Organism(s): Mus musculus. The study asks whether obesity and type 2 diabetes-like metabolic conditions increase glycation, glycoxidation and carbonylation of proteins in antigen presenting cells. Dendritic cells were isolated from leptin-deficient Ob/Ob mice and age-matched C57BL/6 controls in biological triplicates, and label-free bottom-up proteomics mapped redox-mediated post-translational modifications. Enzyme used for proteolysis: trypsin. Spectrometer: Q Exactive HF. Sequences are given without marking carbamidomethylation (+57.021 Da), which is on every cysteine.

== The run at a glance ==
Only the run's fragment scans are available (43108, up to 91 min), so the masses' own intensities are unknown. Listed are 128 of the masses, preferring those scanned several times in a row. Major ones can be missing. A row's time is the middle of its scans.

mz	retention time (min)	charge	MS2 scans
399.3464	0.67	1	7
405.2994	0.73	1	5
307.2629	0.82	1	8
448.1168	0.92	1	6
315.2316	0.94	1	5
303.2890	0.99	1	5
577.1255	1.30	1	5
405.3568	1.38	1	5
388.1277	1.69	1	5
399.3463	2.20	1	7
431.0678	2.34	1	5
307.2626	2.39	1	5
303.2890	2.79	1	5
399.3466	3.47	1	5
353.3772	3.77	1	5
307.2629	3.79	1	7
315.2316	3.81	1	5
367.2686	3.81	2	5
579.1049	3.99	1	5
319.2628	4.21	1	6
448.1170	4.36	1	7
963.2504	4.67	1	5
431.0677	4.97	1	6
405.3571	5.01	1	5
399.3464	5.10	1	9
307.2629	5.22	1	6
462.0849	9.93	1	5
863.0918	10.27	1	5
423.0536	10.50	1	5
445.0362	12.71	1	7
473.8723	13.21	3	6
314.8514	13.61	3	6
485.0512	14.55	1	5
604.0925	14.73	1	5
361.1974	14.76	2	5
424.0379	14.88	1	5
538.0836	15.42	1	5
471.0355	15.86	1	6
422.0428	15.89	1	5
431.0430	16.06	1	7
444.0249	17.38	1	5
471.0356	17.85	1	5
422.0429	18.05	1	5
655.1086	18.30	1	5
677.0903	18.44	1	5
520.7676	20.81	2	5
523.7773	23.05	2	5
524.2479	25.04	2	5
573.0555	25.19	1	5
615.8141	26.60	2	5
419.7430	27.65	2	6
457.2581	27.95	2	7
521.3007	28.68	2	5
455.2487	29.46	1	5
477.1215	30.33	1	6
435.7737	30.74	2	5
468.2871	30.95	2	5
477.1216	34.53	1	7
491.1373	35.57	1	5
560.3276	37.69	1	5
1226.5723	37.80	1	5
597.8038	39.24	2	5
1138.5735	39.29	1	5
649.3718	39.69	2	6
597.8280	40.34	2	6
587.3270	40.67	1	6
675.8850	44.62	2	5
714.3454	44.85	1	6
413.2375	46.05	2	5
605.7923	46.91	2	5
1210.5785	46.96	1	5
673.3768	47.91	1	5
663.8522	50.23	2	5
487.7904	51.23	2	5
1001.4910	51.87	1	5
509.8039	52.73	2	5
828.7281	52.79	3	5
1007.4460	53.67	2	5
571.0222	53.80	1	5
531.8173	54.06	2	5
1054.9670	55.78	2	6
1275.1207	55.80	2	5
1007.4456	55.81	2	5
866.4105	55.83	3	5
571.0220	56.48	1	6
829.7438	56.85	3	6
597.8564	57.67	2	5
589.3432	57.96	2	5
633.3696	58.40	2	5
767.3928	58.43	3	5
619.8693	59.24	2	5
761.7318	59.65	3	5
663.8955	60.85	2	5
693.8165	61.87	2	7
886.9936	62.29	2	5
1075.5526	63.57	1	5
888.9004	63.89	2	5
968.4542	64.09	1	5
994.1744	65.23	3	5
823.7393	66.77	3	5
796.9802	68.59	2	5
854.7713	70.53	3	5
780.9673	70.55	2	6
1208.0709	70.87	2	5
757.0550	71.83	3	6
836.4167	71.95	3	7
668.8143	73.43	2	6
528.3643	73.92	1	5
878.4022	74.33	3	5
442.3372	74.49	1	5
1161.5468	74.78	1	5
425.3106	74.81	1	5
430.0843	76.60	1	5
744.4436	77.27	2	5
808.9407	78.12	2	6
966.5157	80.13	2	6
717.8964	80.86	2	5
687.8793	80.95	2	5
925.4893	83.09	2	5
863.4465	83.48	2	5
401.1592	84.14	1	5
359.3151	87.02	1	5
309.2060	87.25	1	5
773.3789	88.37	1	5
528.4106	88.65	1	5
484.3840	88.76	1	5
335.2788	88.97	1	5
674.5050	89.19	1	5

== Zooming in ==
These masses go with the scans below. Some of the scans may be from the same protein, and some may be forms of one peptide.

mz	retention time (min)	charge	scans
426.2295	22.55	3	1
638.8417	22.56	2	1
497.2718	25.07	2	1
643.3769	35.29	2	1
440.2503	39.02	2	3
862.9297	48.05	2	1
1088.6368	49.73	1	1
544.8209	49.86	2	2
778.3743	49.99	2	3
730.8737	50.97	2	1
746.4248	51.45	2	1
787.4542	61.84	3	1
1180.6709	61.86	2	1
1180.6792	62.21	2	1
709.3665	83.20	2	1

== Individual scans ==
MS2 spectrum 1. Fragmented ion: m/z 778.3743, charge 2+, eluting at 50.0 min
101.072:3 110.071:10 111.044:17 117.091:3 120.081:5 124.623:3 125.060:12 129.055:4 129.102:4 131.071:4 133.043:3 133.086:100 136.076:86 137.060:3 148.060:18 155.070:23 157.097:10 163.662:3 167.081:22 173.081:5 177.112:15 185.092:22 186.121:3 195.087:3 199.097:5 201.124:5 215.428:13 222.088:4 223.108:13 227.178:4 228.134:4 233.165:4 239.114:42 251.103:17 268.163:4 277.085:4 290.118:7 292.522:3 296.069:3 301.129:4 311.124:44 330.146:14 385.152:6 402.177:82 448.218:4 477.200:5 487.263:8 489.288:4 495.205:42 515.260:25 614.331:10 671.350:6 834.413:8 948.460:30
Marked peaks: y1 +E = 148.060, y2 +Y = 311.124, y4 +PS = 495.205, b2 +TH = 239.114, b3 +Y = 402.177, b4 +I = 515.260, b5 +V = 614.331, b6 +G = 671.350, b7 +Y = 834.413, b8 +N = 948.460, y4-H2O = 477.200, a4 = 487.263, VG-CO internal = 129.102, VG internal = 157.097, PS-H2O internal = 167.081, PS internal = 185.092, SY-CO internal = 223.108, NL internal = 228.134, SY internal = 251.103, HY internal = 301.129, GYNL internal = 448.218, immonium H = 110.071, immonium Y = 136.076
Top candidate: THYIVGYNLPSYE
ID confidence: 99%
Other candidates: n/a
Source protein: Dolichyl-diphosphooligosaccharide--protein glycosyltransferase subunit 1 (Rpn1, Q91YQ5)

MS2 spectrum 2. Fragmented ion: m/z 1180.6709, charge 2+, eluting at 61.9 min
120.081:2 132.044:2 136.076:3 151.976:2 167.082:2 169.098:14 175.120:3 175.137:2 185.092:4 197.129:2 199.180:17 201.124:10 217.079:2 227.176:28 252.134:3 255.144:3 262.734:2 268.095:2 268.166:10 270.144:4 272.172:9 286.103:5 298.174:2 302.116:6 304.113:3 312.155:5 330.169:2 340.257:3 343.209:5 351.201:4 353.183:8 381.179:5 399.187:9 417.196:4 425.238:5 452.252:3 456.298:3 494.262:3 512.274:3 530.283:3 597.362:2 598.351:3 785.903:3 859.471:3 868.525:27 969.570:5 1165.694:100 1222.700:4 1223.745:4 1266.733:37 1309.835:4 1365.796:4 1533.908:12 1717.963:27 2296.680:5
Marked peaks: y1 +R = 175.120, y2 +P = 272.172, y3 +A = 343.209, y4 +I = 456.298, y8 = 868.525, y9 +T = 969.570, y11 +PV = 1165.694, y12 +T = 1266.733, y13 +V = 1365.796, y15 +PA = 1533.908, y17 +PS = 1717.963, b2 +LI = 227.176, b3 +L = 340.257, y2-NH3 = 255.144, a2 = 199.180, PS-H2O internal = 167.082, PA internal = 169.098, PS internal = 185.092, PV internal = 197.129, LS internal = 201.124, PAV internal = 268.166, SSE-H2O internal = 286.103, VTP internal = 298.174, SSE internal = 304.113, PSPA internal = 353.183, LSSE internal = 417.196, PSPAV internal = 452.252, PTTLIA internal = 597.362
Top candidate: LILSSEPSPAVTPVTPTTLIAPR
ID confidence: 99%
Other candidates: n/a
Source protein: Sorting nexin-2 (Snx2, Q9CWK8)

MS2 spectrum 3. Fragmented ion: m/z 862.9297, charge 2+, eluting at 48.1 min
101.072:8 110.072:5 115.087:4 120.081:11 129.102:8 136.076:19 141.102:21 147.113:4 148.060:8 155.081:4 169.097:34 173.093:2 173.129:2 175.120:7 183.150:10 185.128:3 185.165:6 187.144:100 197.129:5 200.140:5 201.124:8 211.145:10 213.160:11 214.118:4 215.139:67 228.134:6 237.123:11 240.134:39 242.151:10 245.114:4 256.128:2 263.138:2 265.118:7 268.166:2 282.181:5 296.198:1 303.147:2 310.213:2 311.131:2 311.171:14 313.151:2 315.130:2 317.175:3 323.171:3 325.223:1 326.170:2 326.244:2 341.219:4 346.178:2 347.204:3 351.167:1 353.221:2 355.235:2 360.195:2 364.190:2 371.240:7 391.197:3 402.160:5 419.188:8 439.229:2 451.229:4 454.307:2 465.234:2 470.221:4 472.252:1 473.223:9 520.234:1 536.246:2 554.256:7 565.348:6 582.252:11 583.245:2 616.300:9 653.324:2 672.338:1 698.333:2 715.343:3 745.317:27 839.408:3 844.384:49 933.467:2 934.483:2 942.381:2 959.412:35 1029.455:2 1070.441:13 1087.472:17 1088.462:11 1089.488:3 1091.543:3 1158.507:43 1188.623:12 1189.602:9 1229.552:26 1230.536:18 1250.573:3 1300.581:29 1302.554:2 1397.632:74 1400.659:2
Marked peaks: y1 +E = 148.060, y3 +RD = 419.188, y4 +Y = 582.252, y5 +Y = 745.317, y6 +V = 844.384, y7 +D = 959.412, y8 +Q = 1087.472, y9 +A = 1158.507, y10 +A = 1229.552, y11 +A = 1300.581, y12 +P = 1397.632, b2 +TI = 215.139, y3-NH3 = 402.160, y7-NH3 = 942.381, y8-NH3 = 1070.441, b2-H2O = 197.129, b3-H2O = 310.213, a2 = 187.144, PA-CO internal = 141.102, PA internal = 169.097, LP-CO internal = 183.150, LP internal = 211.145, AAA internal = 214.118, PAA internal = 240.134, VY internal = 263.138, LPA internal = 282.181, PAAA internal = 311.171, AQD internal = 315.130, LPAA internal = 353.221, PAAAQ internal = 439.229, PAAAQD internal = 554.256, immonium Q = 101.072, immonium Y = 136.076
Top candidate: TILPAAAQDVYYRDE
ID confidence: 99%
Other candidates: n/a
Source protein: Dolichyl-diphosphooligosaccharide--protein glycosyltransferase subunit 1 (Rpn1, Q91YQ5)

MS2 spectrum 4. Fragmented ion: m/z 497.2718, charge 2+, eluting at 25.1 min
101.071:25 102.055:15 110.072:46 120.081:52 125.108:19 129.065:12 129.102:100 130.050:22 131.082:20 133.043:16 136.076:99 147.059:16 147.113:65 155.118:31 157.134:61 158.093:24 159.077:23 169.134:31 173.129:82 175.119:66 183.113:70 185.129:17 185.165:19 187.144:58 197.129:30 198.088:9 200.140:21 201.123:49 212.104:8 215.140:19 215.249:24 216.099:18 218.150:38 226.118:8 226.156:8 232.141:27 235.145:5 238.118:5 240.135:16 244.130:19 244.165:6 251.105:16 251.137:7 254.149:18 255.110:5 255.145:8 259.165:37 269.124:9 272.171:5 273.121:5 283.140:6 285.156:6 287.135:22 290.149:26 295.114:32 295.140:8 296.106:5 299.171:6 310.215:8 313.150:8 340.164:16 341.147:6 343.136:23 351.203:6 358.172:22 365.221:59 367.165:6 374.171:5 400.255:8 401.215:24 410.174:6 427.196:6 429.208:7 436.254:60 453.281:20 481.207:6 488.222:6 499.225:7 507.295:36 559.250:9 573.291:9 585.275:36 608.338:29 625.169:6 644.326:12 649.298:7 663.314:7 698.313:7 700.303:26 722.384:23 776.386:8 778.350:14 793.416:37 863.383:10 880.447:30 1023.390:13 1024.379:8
Marked peaks: y1 +K = 147.113, y2 +A = 218.150, y3 +F = 365.221, y4 +A = 436.254, y5 +A = 507.295, y5^2 = 254.149, y6 +T = 608.338, y7 +N = 722.384, y8 +A = 793.416, y9 +S = 880.447, b2 +LS = 201.123, b8 = 776.386, y1-H2O = 129.102, y2-H2O = 200.140, b2-H2O = 183.113, a2 = 173.129, a3 = 244.165, TAA-H2O internal = 226.118, TAA internal = 244.130, SAN-H2O internal = 255.110, ANT-H2O internal = 269.124, SAN internal = 273.121, ANT internal = 287.135, AAF internal = 290.149, ANTA internal = 358.172, immonium F = 120.081
Top candidate: LSANTAAFAK
ID confidence: 99%
Other candidates: n/a
Source protein: Sorting nexin-2 (Snx2, Q9CWK8)

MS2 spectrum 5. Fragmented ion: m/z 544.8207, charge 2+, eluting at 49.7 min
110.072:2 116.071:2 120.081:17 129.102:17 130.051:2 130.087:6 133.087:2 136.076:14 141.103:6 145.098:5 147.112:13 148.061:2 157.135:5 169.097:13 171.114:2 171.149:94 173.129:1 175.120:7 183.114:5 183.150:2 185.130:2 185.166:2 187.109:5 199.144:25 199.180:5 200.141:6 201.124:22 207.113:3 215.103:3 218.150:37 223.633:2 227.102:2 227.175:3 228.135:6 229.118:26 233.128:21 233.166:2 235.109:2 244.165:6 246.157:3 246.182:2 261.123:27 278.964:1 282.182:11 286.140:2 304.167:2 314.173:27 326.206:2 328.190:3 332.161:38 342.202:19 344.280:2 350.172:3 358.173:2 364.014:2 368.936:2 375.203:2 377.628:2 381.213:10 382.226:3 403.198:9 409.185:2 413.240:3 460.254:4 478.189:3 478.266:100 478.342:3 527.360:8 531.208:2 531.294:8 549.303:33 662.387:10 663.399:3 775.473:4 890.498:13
Marked peaks: y1 +K = 147.112, y2 +A = 218.150, y3 +Y = 381.213, y4 +P = 478.266, y5 +A = 549.303, y6 +L = 662.387, y7 +L = 775.473, y8 +D = 890.498, b2 +VV = 199.144, b3 +D = 314.173, y1-H2O = 129.102, y1-NH3 = 130.087, y2-H2O = 200.141, y2-NH3 = 201.124, y4-H2O = 460.254, a2 = 171.149, AP-CO internal = 141.103, LA-CO internal = 157.135, AP internal = 169.097, LA internal = 185.130, VD-CO internal = 187.109, LL-CO internal = 199.180, YA-CO internal = 207.113, VD internal = 215.103, LL internal = 227.175, DL internal = 229.118, PY-CO internal = 233.128, YA internal = 235.109, PY internal = 261.123, LAP internal = 282.182, APY internal = 332.161, DLL internal = 342.202, APYA internal = 403.198, DLLA internal = 413.240, immonium Y = 136.076
Top candidate: VVDLLAPYAK
ID confidence: 99%
Other candidates: n/a
Source protein: ATP synthase F(1) complex catalytic subunit beta, mitochondrial (Atp5f1b, P56480)

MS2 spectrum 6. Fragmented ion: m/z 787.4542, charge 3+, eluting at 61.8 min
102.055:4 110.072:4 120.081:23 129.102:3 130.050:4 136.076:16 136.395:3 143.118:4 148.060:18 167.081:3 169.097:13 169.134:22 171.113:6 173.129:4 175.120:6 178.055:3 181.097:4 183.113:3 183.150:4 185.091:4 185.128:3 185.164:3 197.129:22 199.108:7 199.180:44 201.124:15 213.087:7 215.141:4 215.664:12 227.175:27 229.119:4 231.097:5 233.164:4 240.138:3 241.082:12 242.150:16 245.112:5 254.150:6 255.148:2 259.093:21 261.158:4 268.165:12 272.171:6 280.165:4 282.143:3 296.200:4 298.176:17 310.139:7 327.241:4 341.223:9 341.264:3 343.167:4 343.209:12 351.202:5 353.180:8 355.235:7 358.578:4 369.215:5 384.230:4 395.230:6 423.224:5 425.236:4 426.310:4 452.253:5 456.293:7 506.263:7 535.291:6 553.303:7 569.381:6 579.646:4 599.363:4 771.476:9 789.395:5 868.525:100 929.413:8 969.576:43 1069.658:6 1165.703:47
The same neutral mass as scan 2, at another charge and at about the same time. Recurring here: that scan's b2, y1, y2, y3, y4, y8, y9 and y11.
Marked peaks: y1 +R = 175.120, y2 +P = 272.171, y3 +A = 343.209, y4 +I = 456.293, y5 +L = 569.381, y7 +TT = 771.476, y8 +P = 868.525, y9 +T = 969.576, y11 +PV = 1165.703, b2 +LI = 227.175, y2-NH3 = 255.148, a2 = 199.180, PAV internal = 268.165, VTP-H2O internal = 280.165, PSP internal = 282.143, VTP internal = 298.176, PSPA internal = 353.180, PAVT internal = 369.215, PVTP internal = 395.230, PSPAV internal = 452.253, PSPAVT internal = 553.303, immonium E = 102.055
Top candidate: LILSSEPSPAVTPVTPTTLIAPR
ID confidence: 90%
Other candidates: n/a
Source protein: Sorting nexin-2 (Snx2, Q9CWK8)

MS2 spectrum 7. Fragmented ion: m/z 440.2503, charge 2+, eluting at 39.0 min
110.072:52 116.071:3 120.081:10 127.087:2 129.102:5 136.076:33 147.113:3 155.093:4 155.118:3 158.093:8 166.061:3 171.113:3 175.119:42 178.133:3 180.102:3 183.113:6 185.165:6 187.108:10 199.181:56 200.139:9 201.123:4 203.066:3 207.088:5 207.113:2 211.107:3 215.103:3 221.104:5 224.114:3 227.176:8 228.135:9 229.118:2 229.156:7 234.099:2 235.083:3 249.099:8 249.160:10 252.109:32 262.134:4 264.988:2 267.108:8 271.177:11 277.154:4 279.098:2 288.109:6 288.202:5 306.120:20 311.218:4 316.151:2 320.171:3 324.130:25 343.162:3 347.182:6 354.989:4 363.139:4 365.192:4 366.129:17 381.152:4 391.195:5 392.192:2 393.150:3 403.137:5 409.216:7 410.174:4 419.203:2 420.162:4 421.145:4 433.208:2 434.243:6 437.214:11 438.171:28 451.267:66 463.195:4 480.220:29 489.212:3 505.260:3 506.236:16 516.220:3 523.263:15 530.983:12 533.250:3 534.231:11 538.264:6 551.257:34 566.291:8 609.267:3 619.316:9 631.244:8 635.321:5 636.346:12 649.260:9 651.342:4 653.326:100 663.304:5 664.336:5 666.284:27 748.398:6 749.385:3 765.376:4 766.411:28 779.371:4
Marked peaks: y1 +R = 175.119, y2 +I = 288.202, y3 +Y = 451.267, y4 +D = 566.291, y5 +S = 653.326, y6 +L = 766.411, b2 +LL = 227.176, y1-NH3 = 158.093, y2-NH3 = 271.177, y3-NH3 = 434.243, y5-H2O = 635.321, y6-H2O = 748.398, y6-NH3 = 749.385, a2 = 199.181, LSD internal = 316.151, SDY internal = 366.129, immonium Y = 136.076
Top candidate: LLSDYIR
ID confidence: 99%
Other candidates: n/a
Source protein: Sorting nexin-2 (Snx2, Q9CWK8) (or a close relative)

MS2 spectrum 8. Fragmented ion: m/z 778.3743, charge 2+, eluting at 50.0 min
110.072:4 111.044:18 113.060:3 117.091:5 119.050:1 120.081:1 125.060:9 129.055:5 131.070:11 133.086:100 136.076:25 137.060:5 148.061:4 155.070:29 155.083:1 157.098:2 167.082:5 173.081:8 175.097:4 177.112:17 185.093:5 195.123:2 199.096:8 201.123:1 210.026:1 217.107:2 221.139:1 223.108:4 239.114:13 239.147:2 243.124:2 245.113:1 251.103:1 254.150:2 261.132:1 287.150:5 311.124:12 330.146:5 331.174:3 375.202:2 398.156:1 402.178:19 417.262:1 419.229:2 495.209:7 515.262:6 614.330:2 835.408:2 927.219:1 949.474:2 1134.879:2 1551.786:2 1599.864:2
Same precursor as scan 1 and at about the same time. Recurring here: that scan's b2, b3, b4, b5, y1, y2 and y4.
Marked peaks: y1 +E = 148.061, y2 +Y = 311.124, y3 +S = 398.156, y4 +P = 495.209, b2 +TH = 239.114, b3 +Y = 402.178, b4 +I = 515.262, b5 +V = 614.330, immonium H = 110.072, immonium Y = 136.076
Top candidate: THYIVGYNLPSYE
ID confidence: 99%
Other candidates: n/a
Source protein: Dolichyl-diphosphooligosaccharide--protein glycosyltransferase subunit 1 (Rpn1, Q91YQ5)

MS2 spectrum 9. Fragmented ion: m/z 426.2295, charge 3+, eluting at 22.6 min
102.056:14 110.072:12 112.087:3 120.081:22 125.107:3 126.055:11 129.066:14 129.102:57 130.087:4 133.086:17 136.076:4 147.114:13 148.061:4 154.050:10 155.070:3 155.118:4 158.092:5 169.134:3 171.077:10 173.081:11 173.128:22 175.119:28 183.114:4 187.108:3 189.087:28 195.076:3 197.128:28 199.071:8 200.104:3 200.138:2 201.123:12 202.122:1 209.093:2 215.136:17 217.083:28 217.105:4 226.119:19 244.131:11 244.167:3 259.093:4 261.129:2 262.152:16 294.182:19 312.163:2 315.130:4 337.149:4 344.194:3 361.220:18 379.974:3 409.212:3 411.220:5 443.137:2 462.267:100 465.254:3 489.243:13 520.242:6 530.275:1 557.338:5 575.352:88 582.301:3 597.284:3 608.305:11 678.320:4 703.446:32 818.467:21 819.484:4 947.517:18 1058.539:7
Marked peaks: y1 +R = 175.119, y2 +S = 262.152, y3 +V = 361.220, y4 +T = 462.267, y5 +L = 575.352, y6 +K = 703.446, y7 +D = 818.467, y8 +E = 947.517, y10^2 +SE = 582.301, b2 +LS = 201.123, y1-NH3 = 158.092, y3-NH3 = 344.194, y5-H2O = 557.338, y8-H2O^2 = 465.254, y9-H2O = 1058.539, y9-NH3^2 = 530.275, b2-H2O = 183.114, a2 = 173.128, VS internal = 187.108, SE-CO internal = 189.087, SE-H2O internal = 199.071, SE internal = 217.083, DK internal = 244.131, EE internal = 259.093, immonium E = 102.056, immonium R-NH3 = 112.087
Top candidate: LSEEDKLTVSR
ID confidence: 99%
Other candidates: n/a
Source protein: ATP synthase F(1) complex catalytic subunit beta, mitochondrial (Atp5f1b, P56480)

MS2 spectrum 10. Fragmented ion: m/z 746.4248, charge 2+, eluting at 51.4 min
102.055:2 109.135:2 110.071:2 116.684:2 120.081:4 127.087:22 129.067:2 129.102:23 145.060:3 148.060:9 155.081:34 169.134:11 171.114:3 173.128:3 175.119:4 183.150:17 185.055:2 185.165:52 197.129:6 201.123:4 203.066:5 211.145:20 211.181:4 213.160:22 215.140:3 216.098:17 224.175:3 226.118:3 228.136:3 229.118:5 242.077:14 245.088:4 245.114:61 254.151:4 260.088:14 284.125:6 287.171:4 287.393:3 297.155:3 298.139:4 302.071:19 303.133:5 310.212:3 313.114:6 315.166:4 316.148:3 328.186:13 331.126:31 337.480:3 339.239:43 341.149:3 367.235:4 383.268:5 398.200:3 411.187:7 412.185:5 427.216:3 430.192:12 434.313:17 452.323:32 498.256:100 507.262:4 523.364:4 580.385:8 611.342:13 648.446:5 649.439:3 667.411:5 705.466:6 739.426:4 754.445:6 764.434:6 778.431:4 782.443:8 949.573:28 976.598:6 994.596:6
Marked peaks: y1 +E = 148.060, y2 +P = 245.114, y5 +PVG = 498.256, y6 +I = 611.342, y9 +PIK = 949.573, b2 +VL = 213.160, b3 +D = 328.186, b10 = 994.596, y3-H2O = 284.125, a2 = 185.165, SGA internal = 216.098, GAP internal = 226.118, DSG-H2O internal = 242.077, PVG internal = 254.151, DSG internal = 260.088, LDS-H2O internal = 298.139, IPV internal = 310.212, LDS internal = 316.148, DSGA internal = 331.126, PIK internal = 339.239, IPVG internal = 367.235, PIKI internal = 452.323, PIKIPV internal = 648.446, immonium E = 102.055
Top candidate: VLDSGAPIKIPVGPE
ID confidence: 99%
Other candidates: n/a
Source protein: ATP synthase F(1) complex catalytic subunit beta, mitochondrial (Atp5f1b, P56480)

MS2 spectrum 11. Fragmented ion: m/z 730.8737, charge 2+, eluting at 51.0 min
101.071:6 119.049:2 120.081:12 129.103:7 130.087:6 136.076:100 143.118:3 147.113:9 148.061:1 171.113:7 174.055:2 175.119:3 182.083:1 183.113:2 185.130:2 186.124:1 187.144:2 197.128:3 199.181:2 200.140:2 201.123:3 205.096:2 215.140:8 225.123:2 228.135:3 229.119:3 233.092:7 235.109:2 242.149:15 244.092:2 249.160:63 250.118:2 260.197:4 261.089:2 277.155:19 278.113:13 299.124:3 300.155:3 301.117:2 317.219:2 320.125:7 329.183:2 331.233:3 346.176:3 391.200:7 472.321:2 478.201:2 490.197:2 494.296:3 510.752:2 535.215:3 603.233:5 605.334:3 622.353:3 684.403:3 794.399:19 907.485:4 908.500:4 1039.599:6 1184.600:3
Marked peaks: y1 +K = 147.113, y2 +L = 260.197, y3 +A = 331.233, y4 +Y = 494.296, y5 +Q = 622.353, y7 +GD = 794.399, y8 +L = 907.485, y10 +YN = 1184.600, b2 +YL = 277.155, y1-H2O = 129.103, y1-NH3 = 130.087, y5-NH3 = 605.334, a2 = 249.160, LG-CO internal = 143.118, LG internal = 171.113, NL-CO internal = 200.140, NL internal = 228.135, YA internal = 235.109, DQ internal = 244.092, YN-CO internal = 250.118, YN internal = 278.113, LYN internal = 391.200, immonium Q = 101.071, immonium Y = 136.076
Top candidate: YLYNLGDQYALK
ID confidence: 99%
Other candidates: n/a
Source protein: Dolichyl-diphosphooligosaccharide--protein glycosyltransferase subunit 1 (Rpn1, Q91YQ5)

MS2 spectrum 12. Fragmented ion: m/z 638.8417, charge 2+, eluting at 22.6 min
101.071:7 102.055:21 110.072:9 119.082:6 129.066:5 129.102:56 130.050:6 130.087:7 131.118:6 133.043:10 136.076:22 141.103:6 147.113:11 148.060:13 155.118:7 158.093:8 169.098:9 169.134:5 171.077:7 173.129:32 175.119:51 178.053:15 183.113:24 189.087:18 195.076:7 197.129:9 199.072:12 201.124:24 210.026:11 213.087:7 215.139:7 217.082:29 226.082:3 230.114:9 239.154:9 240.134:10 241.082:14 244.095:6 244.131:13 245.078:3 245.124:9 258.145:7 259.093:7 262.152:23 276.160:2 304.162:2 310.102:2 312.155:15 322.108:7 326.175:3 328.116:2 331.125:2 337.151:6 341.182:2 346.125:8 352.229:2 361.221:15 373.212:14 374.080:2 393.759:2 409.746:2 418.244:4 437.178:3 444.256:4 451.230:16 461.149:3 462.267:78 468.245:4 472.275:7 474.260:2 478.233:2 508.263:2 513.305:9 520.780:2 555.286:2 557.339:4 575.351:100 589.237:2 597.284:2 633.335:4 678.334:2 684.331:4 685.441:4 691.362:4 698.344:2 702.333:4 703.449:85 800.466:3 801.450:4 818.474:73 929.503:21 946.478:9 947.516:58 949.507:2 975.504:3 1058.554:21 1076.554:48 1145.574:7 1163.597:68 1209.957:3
Same neutral mass as scan 9, in a different charge state and at about the same time. The peaks in common include scan 9's y1, y2, y3, y4, y5, y6, y7 and y8.
Marked peaks: y1 +R = 175.119, y2 +S = 262.152, y3 +V = 361.221, y4 +T = 462.267, y5 +L = 575.351, y6 +K = 703.449, y6^2 = 352.229, y7 +D = 818.474, y7^2 = 409.746, y8 +E = 947.516, y8^2 = 474.260, y9 +E = 1076.554, y10 +S = 1163.597, b2 +LS = 201.124, b6 = 702.333, b9^2 +LTV = 508.263, y1-NH3 = 158.093, y2-NH3 = 245.124, y4-H2O = 444.256, y5-H2O = 557.339, y6-H2O = 685.441, y7-H2O = 800.466, y7-NH3 = 801.450, y8-H2O = 929.503, y9-H2O = 1058.554, y10-H2O = 1145.574, b2-H2O = 183.113, b3-H2O = 312.155, b6-H2O = 684.331, a2 = 173.129, SE-CO internal = 189.087, LT-H2O internal = 197.129, SE-H2O internal = 199.072, LT internal = 215.139, SE internal = 217.082, EE-H2O internal = 241.082, DK internal = 244.131, ED internal = 245.078, EE internal = 259.093, SEE-H2O internal = 328.116, SEE internal = 346.125, SEED internal = 461.149, immonium E = 102.055
Top candidate: LSEEDKLTVSR
ID confidence: 99%
Other candidates: n/a
Source protein: ATP synthase F(1) complex catalytic subunit beta, mitochondrial (Atp5f1b, P56480)

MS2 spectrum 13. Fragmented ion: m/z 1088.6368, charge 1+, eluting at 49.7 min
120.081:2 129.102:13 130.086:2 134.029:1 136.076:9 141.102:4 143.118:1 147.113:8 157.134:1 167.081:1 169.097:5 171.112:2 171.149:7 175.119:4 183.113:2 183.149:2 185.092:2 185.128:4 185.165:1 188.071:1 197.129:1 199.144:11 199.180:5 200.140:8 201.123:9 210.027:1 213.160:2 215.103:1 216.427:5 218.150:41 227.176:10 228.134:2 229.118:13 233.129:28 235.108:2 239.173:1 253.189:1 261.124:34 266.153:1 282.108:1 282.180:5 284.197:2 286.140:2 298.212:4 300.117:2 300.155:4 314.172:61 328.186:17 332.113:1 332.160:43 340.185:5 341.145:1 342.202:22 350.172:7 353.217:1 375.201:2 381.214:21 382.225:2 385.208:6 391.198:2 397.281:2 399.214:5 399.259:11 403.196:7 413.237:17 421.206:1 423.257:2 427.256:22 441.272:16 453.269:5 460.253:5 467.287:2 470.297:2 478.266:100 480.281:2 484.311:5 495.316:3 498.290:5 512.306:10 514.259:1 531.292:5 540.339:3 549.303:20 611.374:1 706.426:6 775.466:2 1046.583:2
Same neutral mass as scan 5, in a different charge state and at about the same time. The peaks in common include that scan's b2, b3, y1, y2, y3, y4, y5 and y7.
Marked peaks: y1 +K = 147.113, y2 +A = 218.150, y3 +Y = 381.214, y4 +P = 478.266, y5 +A = 549.303, y7 +LL = 775.466, b2 +VV = 199.144, b3 +D = 314.172, b4 +L = 427.256, b5 +L = 540.339, b6 +A = 611.374, y1-H2O = 129.102, y2-H2O = 200.140, y4-H2O = 460.253, a2 = 171.149, a4 = 399.259, AP-CO internal = 141.102, LA-CO internal = 157.134, AP internal = 169.097, LA internal = 185.128, LL-CO internal = 199.180, DL-CO internal = 201.123, VD internal = 215.103, LL internal = 227.176, DL internal = 229.118, PY-CO internal = 233.129, YA internal = 235.108, PY internal = 261.124, LAP internal = 282.180, LLA internal = 298.212, VDL internal = 328.186, APY internal = 332.160, DLL internal = 342.202, APYA internal = 403.196, DLLA internal = 413.237, VDLL internal = 441.272, immonium Y = 136.076
Top candidate: VVDLLAPYAK
ID confidence: 99%
Other candidates: n/a
Source protein: ATP synthase F(1) complex catalytic subunit beta, mitochondrial (Atp5f1b, P56480)

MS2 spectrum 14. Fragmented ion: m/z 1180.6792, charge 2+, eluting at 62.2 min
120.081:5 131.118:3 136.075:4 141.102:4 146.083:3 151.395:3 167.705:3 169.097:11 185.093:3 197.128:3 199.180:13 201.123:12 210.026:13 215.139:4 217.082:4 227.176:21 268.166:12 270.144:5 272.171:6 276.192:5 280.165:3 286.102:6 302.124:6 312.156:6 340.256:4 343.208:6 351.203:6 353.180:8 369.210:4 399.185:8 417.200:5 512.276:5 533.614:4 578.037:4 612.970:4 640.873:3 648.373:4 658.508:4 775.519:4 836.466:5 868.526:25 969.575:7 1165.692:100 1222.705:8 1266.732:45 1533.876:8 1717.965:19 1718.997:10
Same neutral mass as scan 6, in a different charge state and at about the same time. The peaks in common include that scan's b2, y2, y3, y8, y9 and y11.
Marked peaks: y2 +PR = 272.171, y3 +A = 343.208, y8 = 868.526, y9 +T = 969.575, y11 +PV = 1165.692, y12 +T = 1266.732, y15 +PAV = 1533.876, y17 +PS = 1717.965, b2 +LI = 227.176, b3 +L = 340.256, a2 = 199.180, PA-CO internal = 141.102, PA internal = 169.097, PS internal = 185.093, PV internal = 197.128, LS internal = 201.123, TL internal = 215.139, SE internal = 217.082, PAV internal = 268.166, PSPA internal = 353.180, PAVT internal = 369.210, LSSE internal = 417.200
Top candidate: LILSSEPSPAVTPVTPTTLIAPR
ID confidence: 90%
Other candidates: n/a
Source protein: Sorting nexin-2 (Snx2, Q9CWK8)

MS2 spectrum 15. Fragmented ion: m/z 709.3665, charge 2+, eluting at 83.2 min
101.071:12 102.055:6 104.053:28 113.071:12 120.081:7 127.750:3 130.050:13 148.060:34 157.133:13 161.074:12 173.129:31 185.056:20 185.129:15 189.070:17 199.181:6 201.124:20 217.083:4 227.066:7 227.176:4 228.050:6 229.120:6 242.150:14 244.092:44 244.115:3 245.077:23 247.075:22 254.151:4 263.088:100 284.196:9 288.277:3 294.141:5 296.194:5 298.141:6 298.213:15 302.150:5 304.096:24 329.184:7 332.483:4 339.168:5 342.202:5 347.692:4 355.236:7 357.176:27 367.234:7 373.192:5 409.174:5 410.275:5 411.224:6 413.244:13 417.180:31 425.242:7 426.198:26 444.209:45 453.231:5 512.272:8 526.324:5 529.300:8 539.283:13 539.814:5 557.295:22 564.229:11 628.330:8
Marked peaks: y1 +E = 148.060, y2 +D = 263.088, y5 +LGM = 564.229, b2 +SL = 201.124, b3 +Q = 329.184, b4 +D = 444.209, b5 +I = 557.295, y1-H2O = 130.050, y2-H2O = 245.077, b4-H2O = 426.198, b5-H2O = 539.283, a2 = 173.129, a5 = 529.300, IA-CO internal = 157.133, GM-CO internal = 161.074, IA internal = 185.129, GM internal = 189.070, II-CO internal = 199.181, II internal = 227.176, DI internal = 229.120, LQ internal = 242.150, QD internal = 244.092, MD internal = 247.075, ILG internal = 284.196, IIA internal = 298.213, GMD internal = 304.096, DII internal = 342.202, AILG internal = 355.236, LQD internal = 357.176, LGMD internal = 417.180, immonium Q = 101.071, immonium E = 102.055, immonium M = 104.053
Top candidate: SLQDIIAILGMDE
ID confidence: 99%
Other candidates: n/a
Source protein: ATP synthase F(1) complex catalytic subunit beta, mitochondrial (Atp5f1b, P56480)

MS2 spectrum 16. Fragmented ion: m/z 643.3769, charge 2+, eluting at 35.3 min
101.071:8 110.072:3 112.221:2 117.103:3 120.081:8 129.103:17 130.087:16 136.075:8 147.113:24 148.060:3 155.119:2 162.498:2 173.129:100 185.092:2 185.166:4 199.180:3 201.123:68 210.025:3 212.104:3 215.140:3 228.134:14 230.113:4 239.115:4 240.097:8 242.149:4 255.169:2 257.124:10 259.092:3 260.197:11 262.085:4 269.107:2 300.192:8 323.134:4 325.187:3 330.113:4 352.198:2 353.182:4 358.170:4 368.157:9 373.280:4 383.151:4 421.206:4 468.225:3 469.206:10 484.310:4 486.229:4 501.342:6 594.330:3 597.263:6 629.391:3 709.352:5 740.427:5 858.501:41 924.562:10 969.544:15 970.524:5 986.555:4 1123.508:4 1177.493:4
Marked peaks: y1 +K = 147.113, y2 +I = 260.197, y3 +L = 373.280, y4 +Q = 501.342, y5 +Q = 629.391, y7 +TQ = 858.501, y8 +Q = 986.555, b2 +SL = 201.123, b3 +V = 300.192, y1-H2O = 129.103, y1-NH3 = 130.087, y4-NH3 = 484.310, y6-NH3 = 740.427, y8-NH3 = 969.544, a2 = 173.129, QT-H2O internal = 212.104, VQ internal = 228.134, QT internal = 230.113, QL internal = 242.149, QQ internal = 257.124, QTQ internal = 358.170, QTQQ internal = 486.229, immonium Q = 101.071
Top candidate: SLVQTQQQLIK
ID confidence: 99%
Other candidates: n/a
Source protein: Sorting nexin-2 (Snx2, Q9CWK8)

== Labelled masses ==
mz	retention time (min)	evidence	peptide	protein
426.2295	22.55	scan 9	LSEEDKLTVSR	Atp5f1b
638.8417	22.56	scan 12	LSEEDKLTVSR	Atp5f1b
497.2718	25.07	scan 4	LSANTAAFAK	Snx2
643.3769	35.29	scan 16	SLVQTQQQLIK	Snx2
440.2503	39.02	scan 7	LLSDYIR	Snx2 (or a close relative)
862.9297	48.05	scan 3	TILPAAAQDVYYRDE	Rpn1
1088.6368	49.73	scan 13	VVDLLAPYAK	Atp5f1b
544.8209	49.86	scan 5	VVDLLAPYAK	Atp5f1b
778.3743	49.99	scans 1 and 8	THYIVGYNLPSYE	Rpn1
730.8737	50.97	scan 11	YLYNLGDQYALK	Rpn1
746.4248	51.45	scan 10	VLDSGAPIKIPVGPE	Atp5f1b
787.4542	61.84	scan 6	LILSSEPSPAVTPVTPTTLIAPR	Snx2
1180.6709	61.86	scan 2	LILSSEPSPAVTPVTPTTLIAPR	Snx2
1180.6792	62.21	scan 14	LILSSEPSPAVTPVTPTTLIAPR	Snx2
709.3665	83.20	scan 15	SLQDIIAILGMDE	Atp5f1b

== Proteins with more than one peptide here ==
- Scans 1, 3, 8 and 11: 3 peptides of Dolichyl-diphosphooligosaccharide--protein glycosyltransferase subunit 1 (Rpn1, Q91YQ5). These scans cover residues 283-297 and 329-353 of its 608 residues.
- Scans 2, 4, 6, 7, 14 and 16: 4 peptides of Sorting nexin-2 (Snx2, Q9CWK8). These scans cover residues 90-112, 337-346, 392-398 and 496-506 of its 519 residues. 1 of the peptides could also come from a close relative.
- Scans 5, 9, 10, 12, 13 and 15: 4 peptides of ATP synthase F(1) complex catalytic subunit beta, mitochondrial (Atp5f1b, P56480). These scans cover residues 125-139, 189-198 and 433-456 of its 529 residues.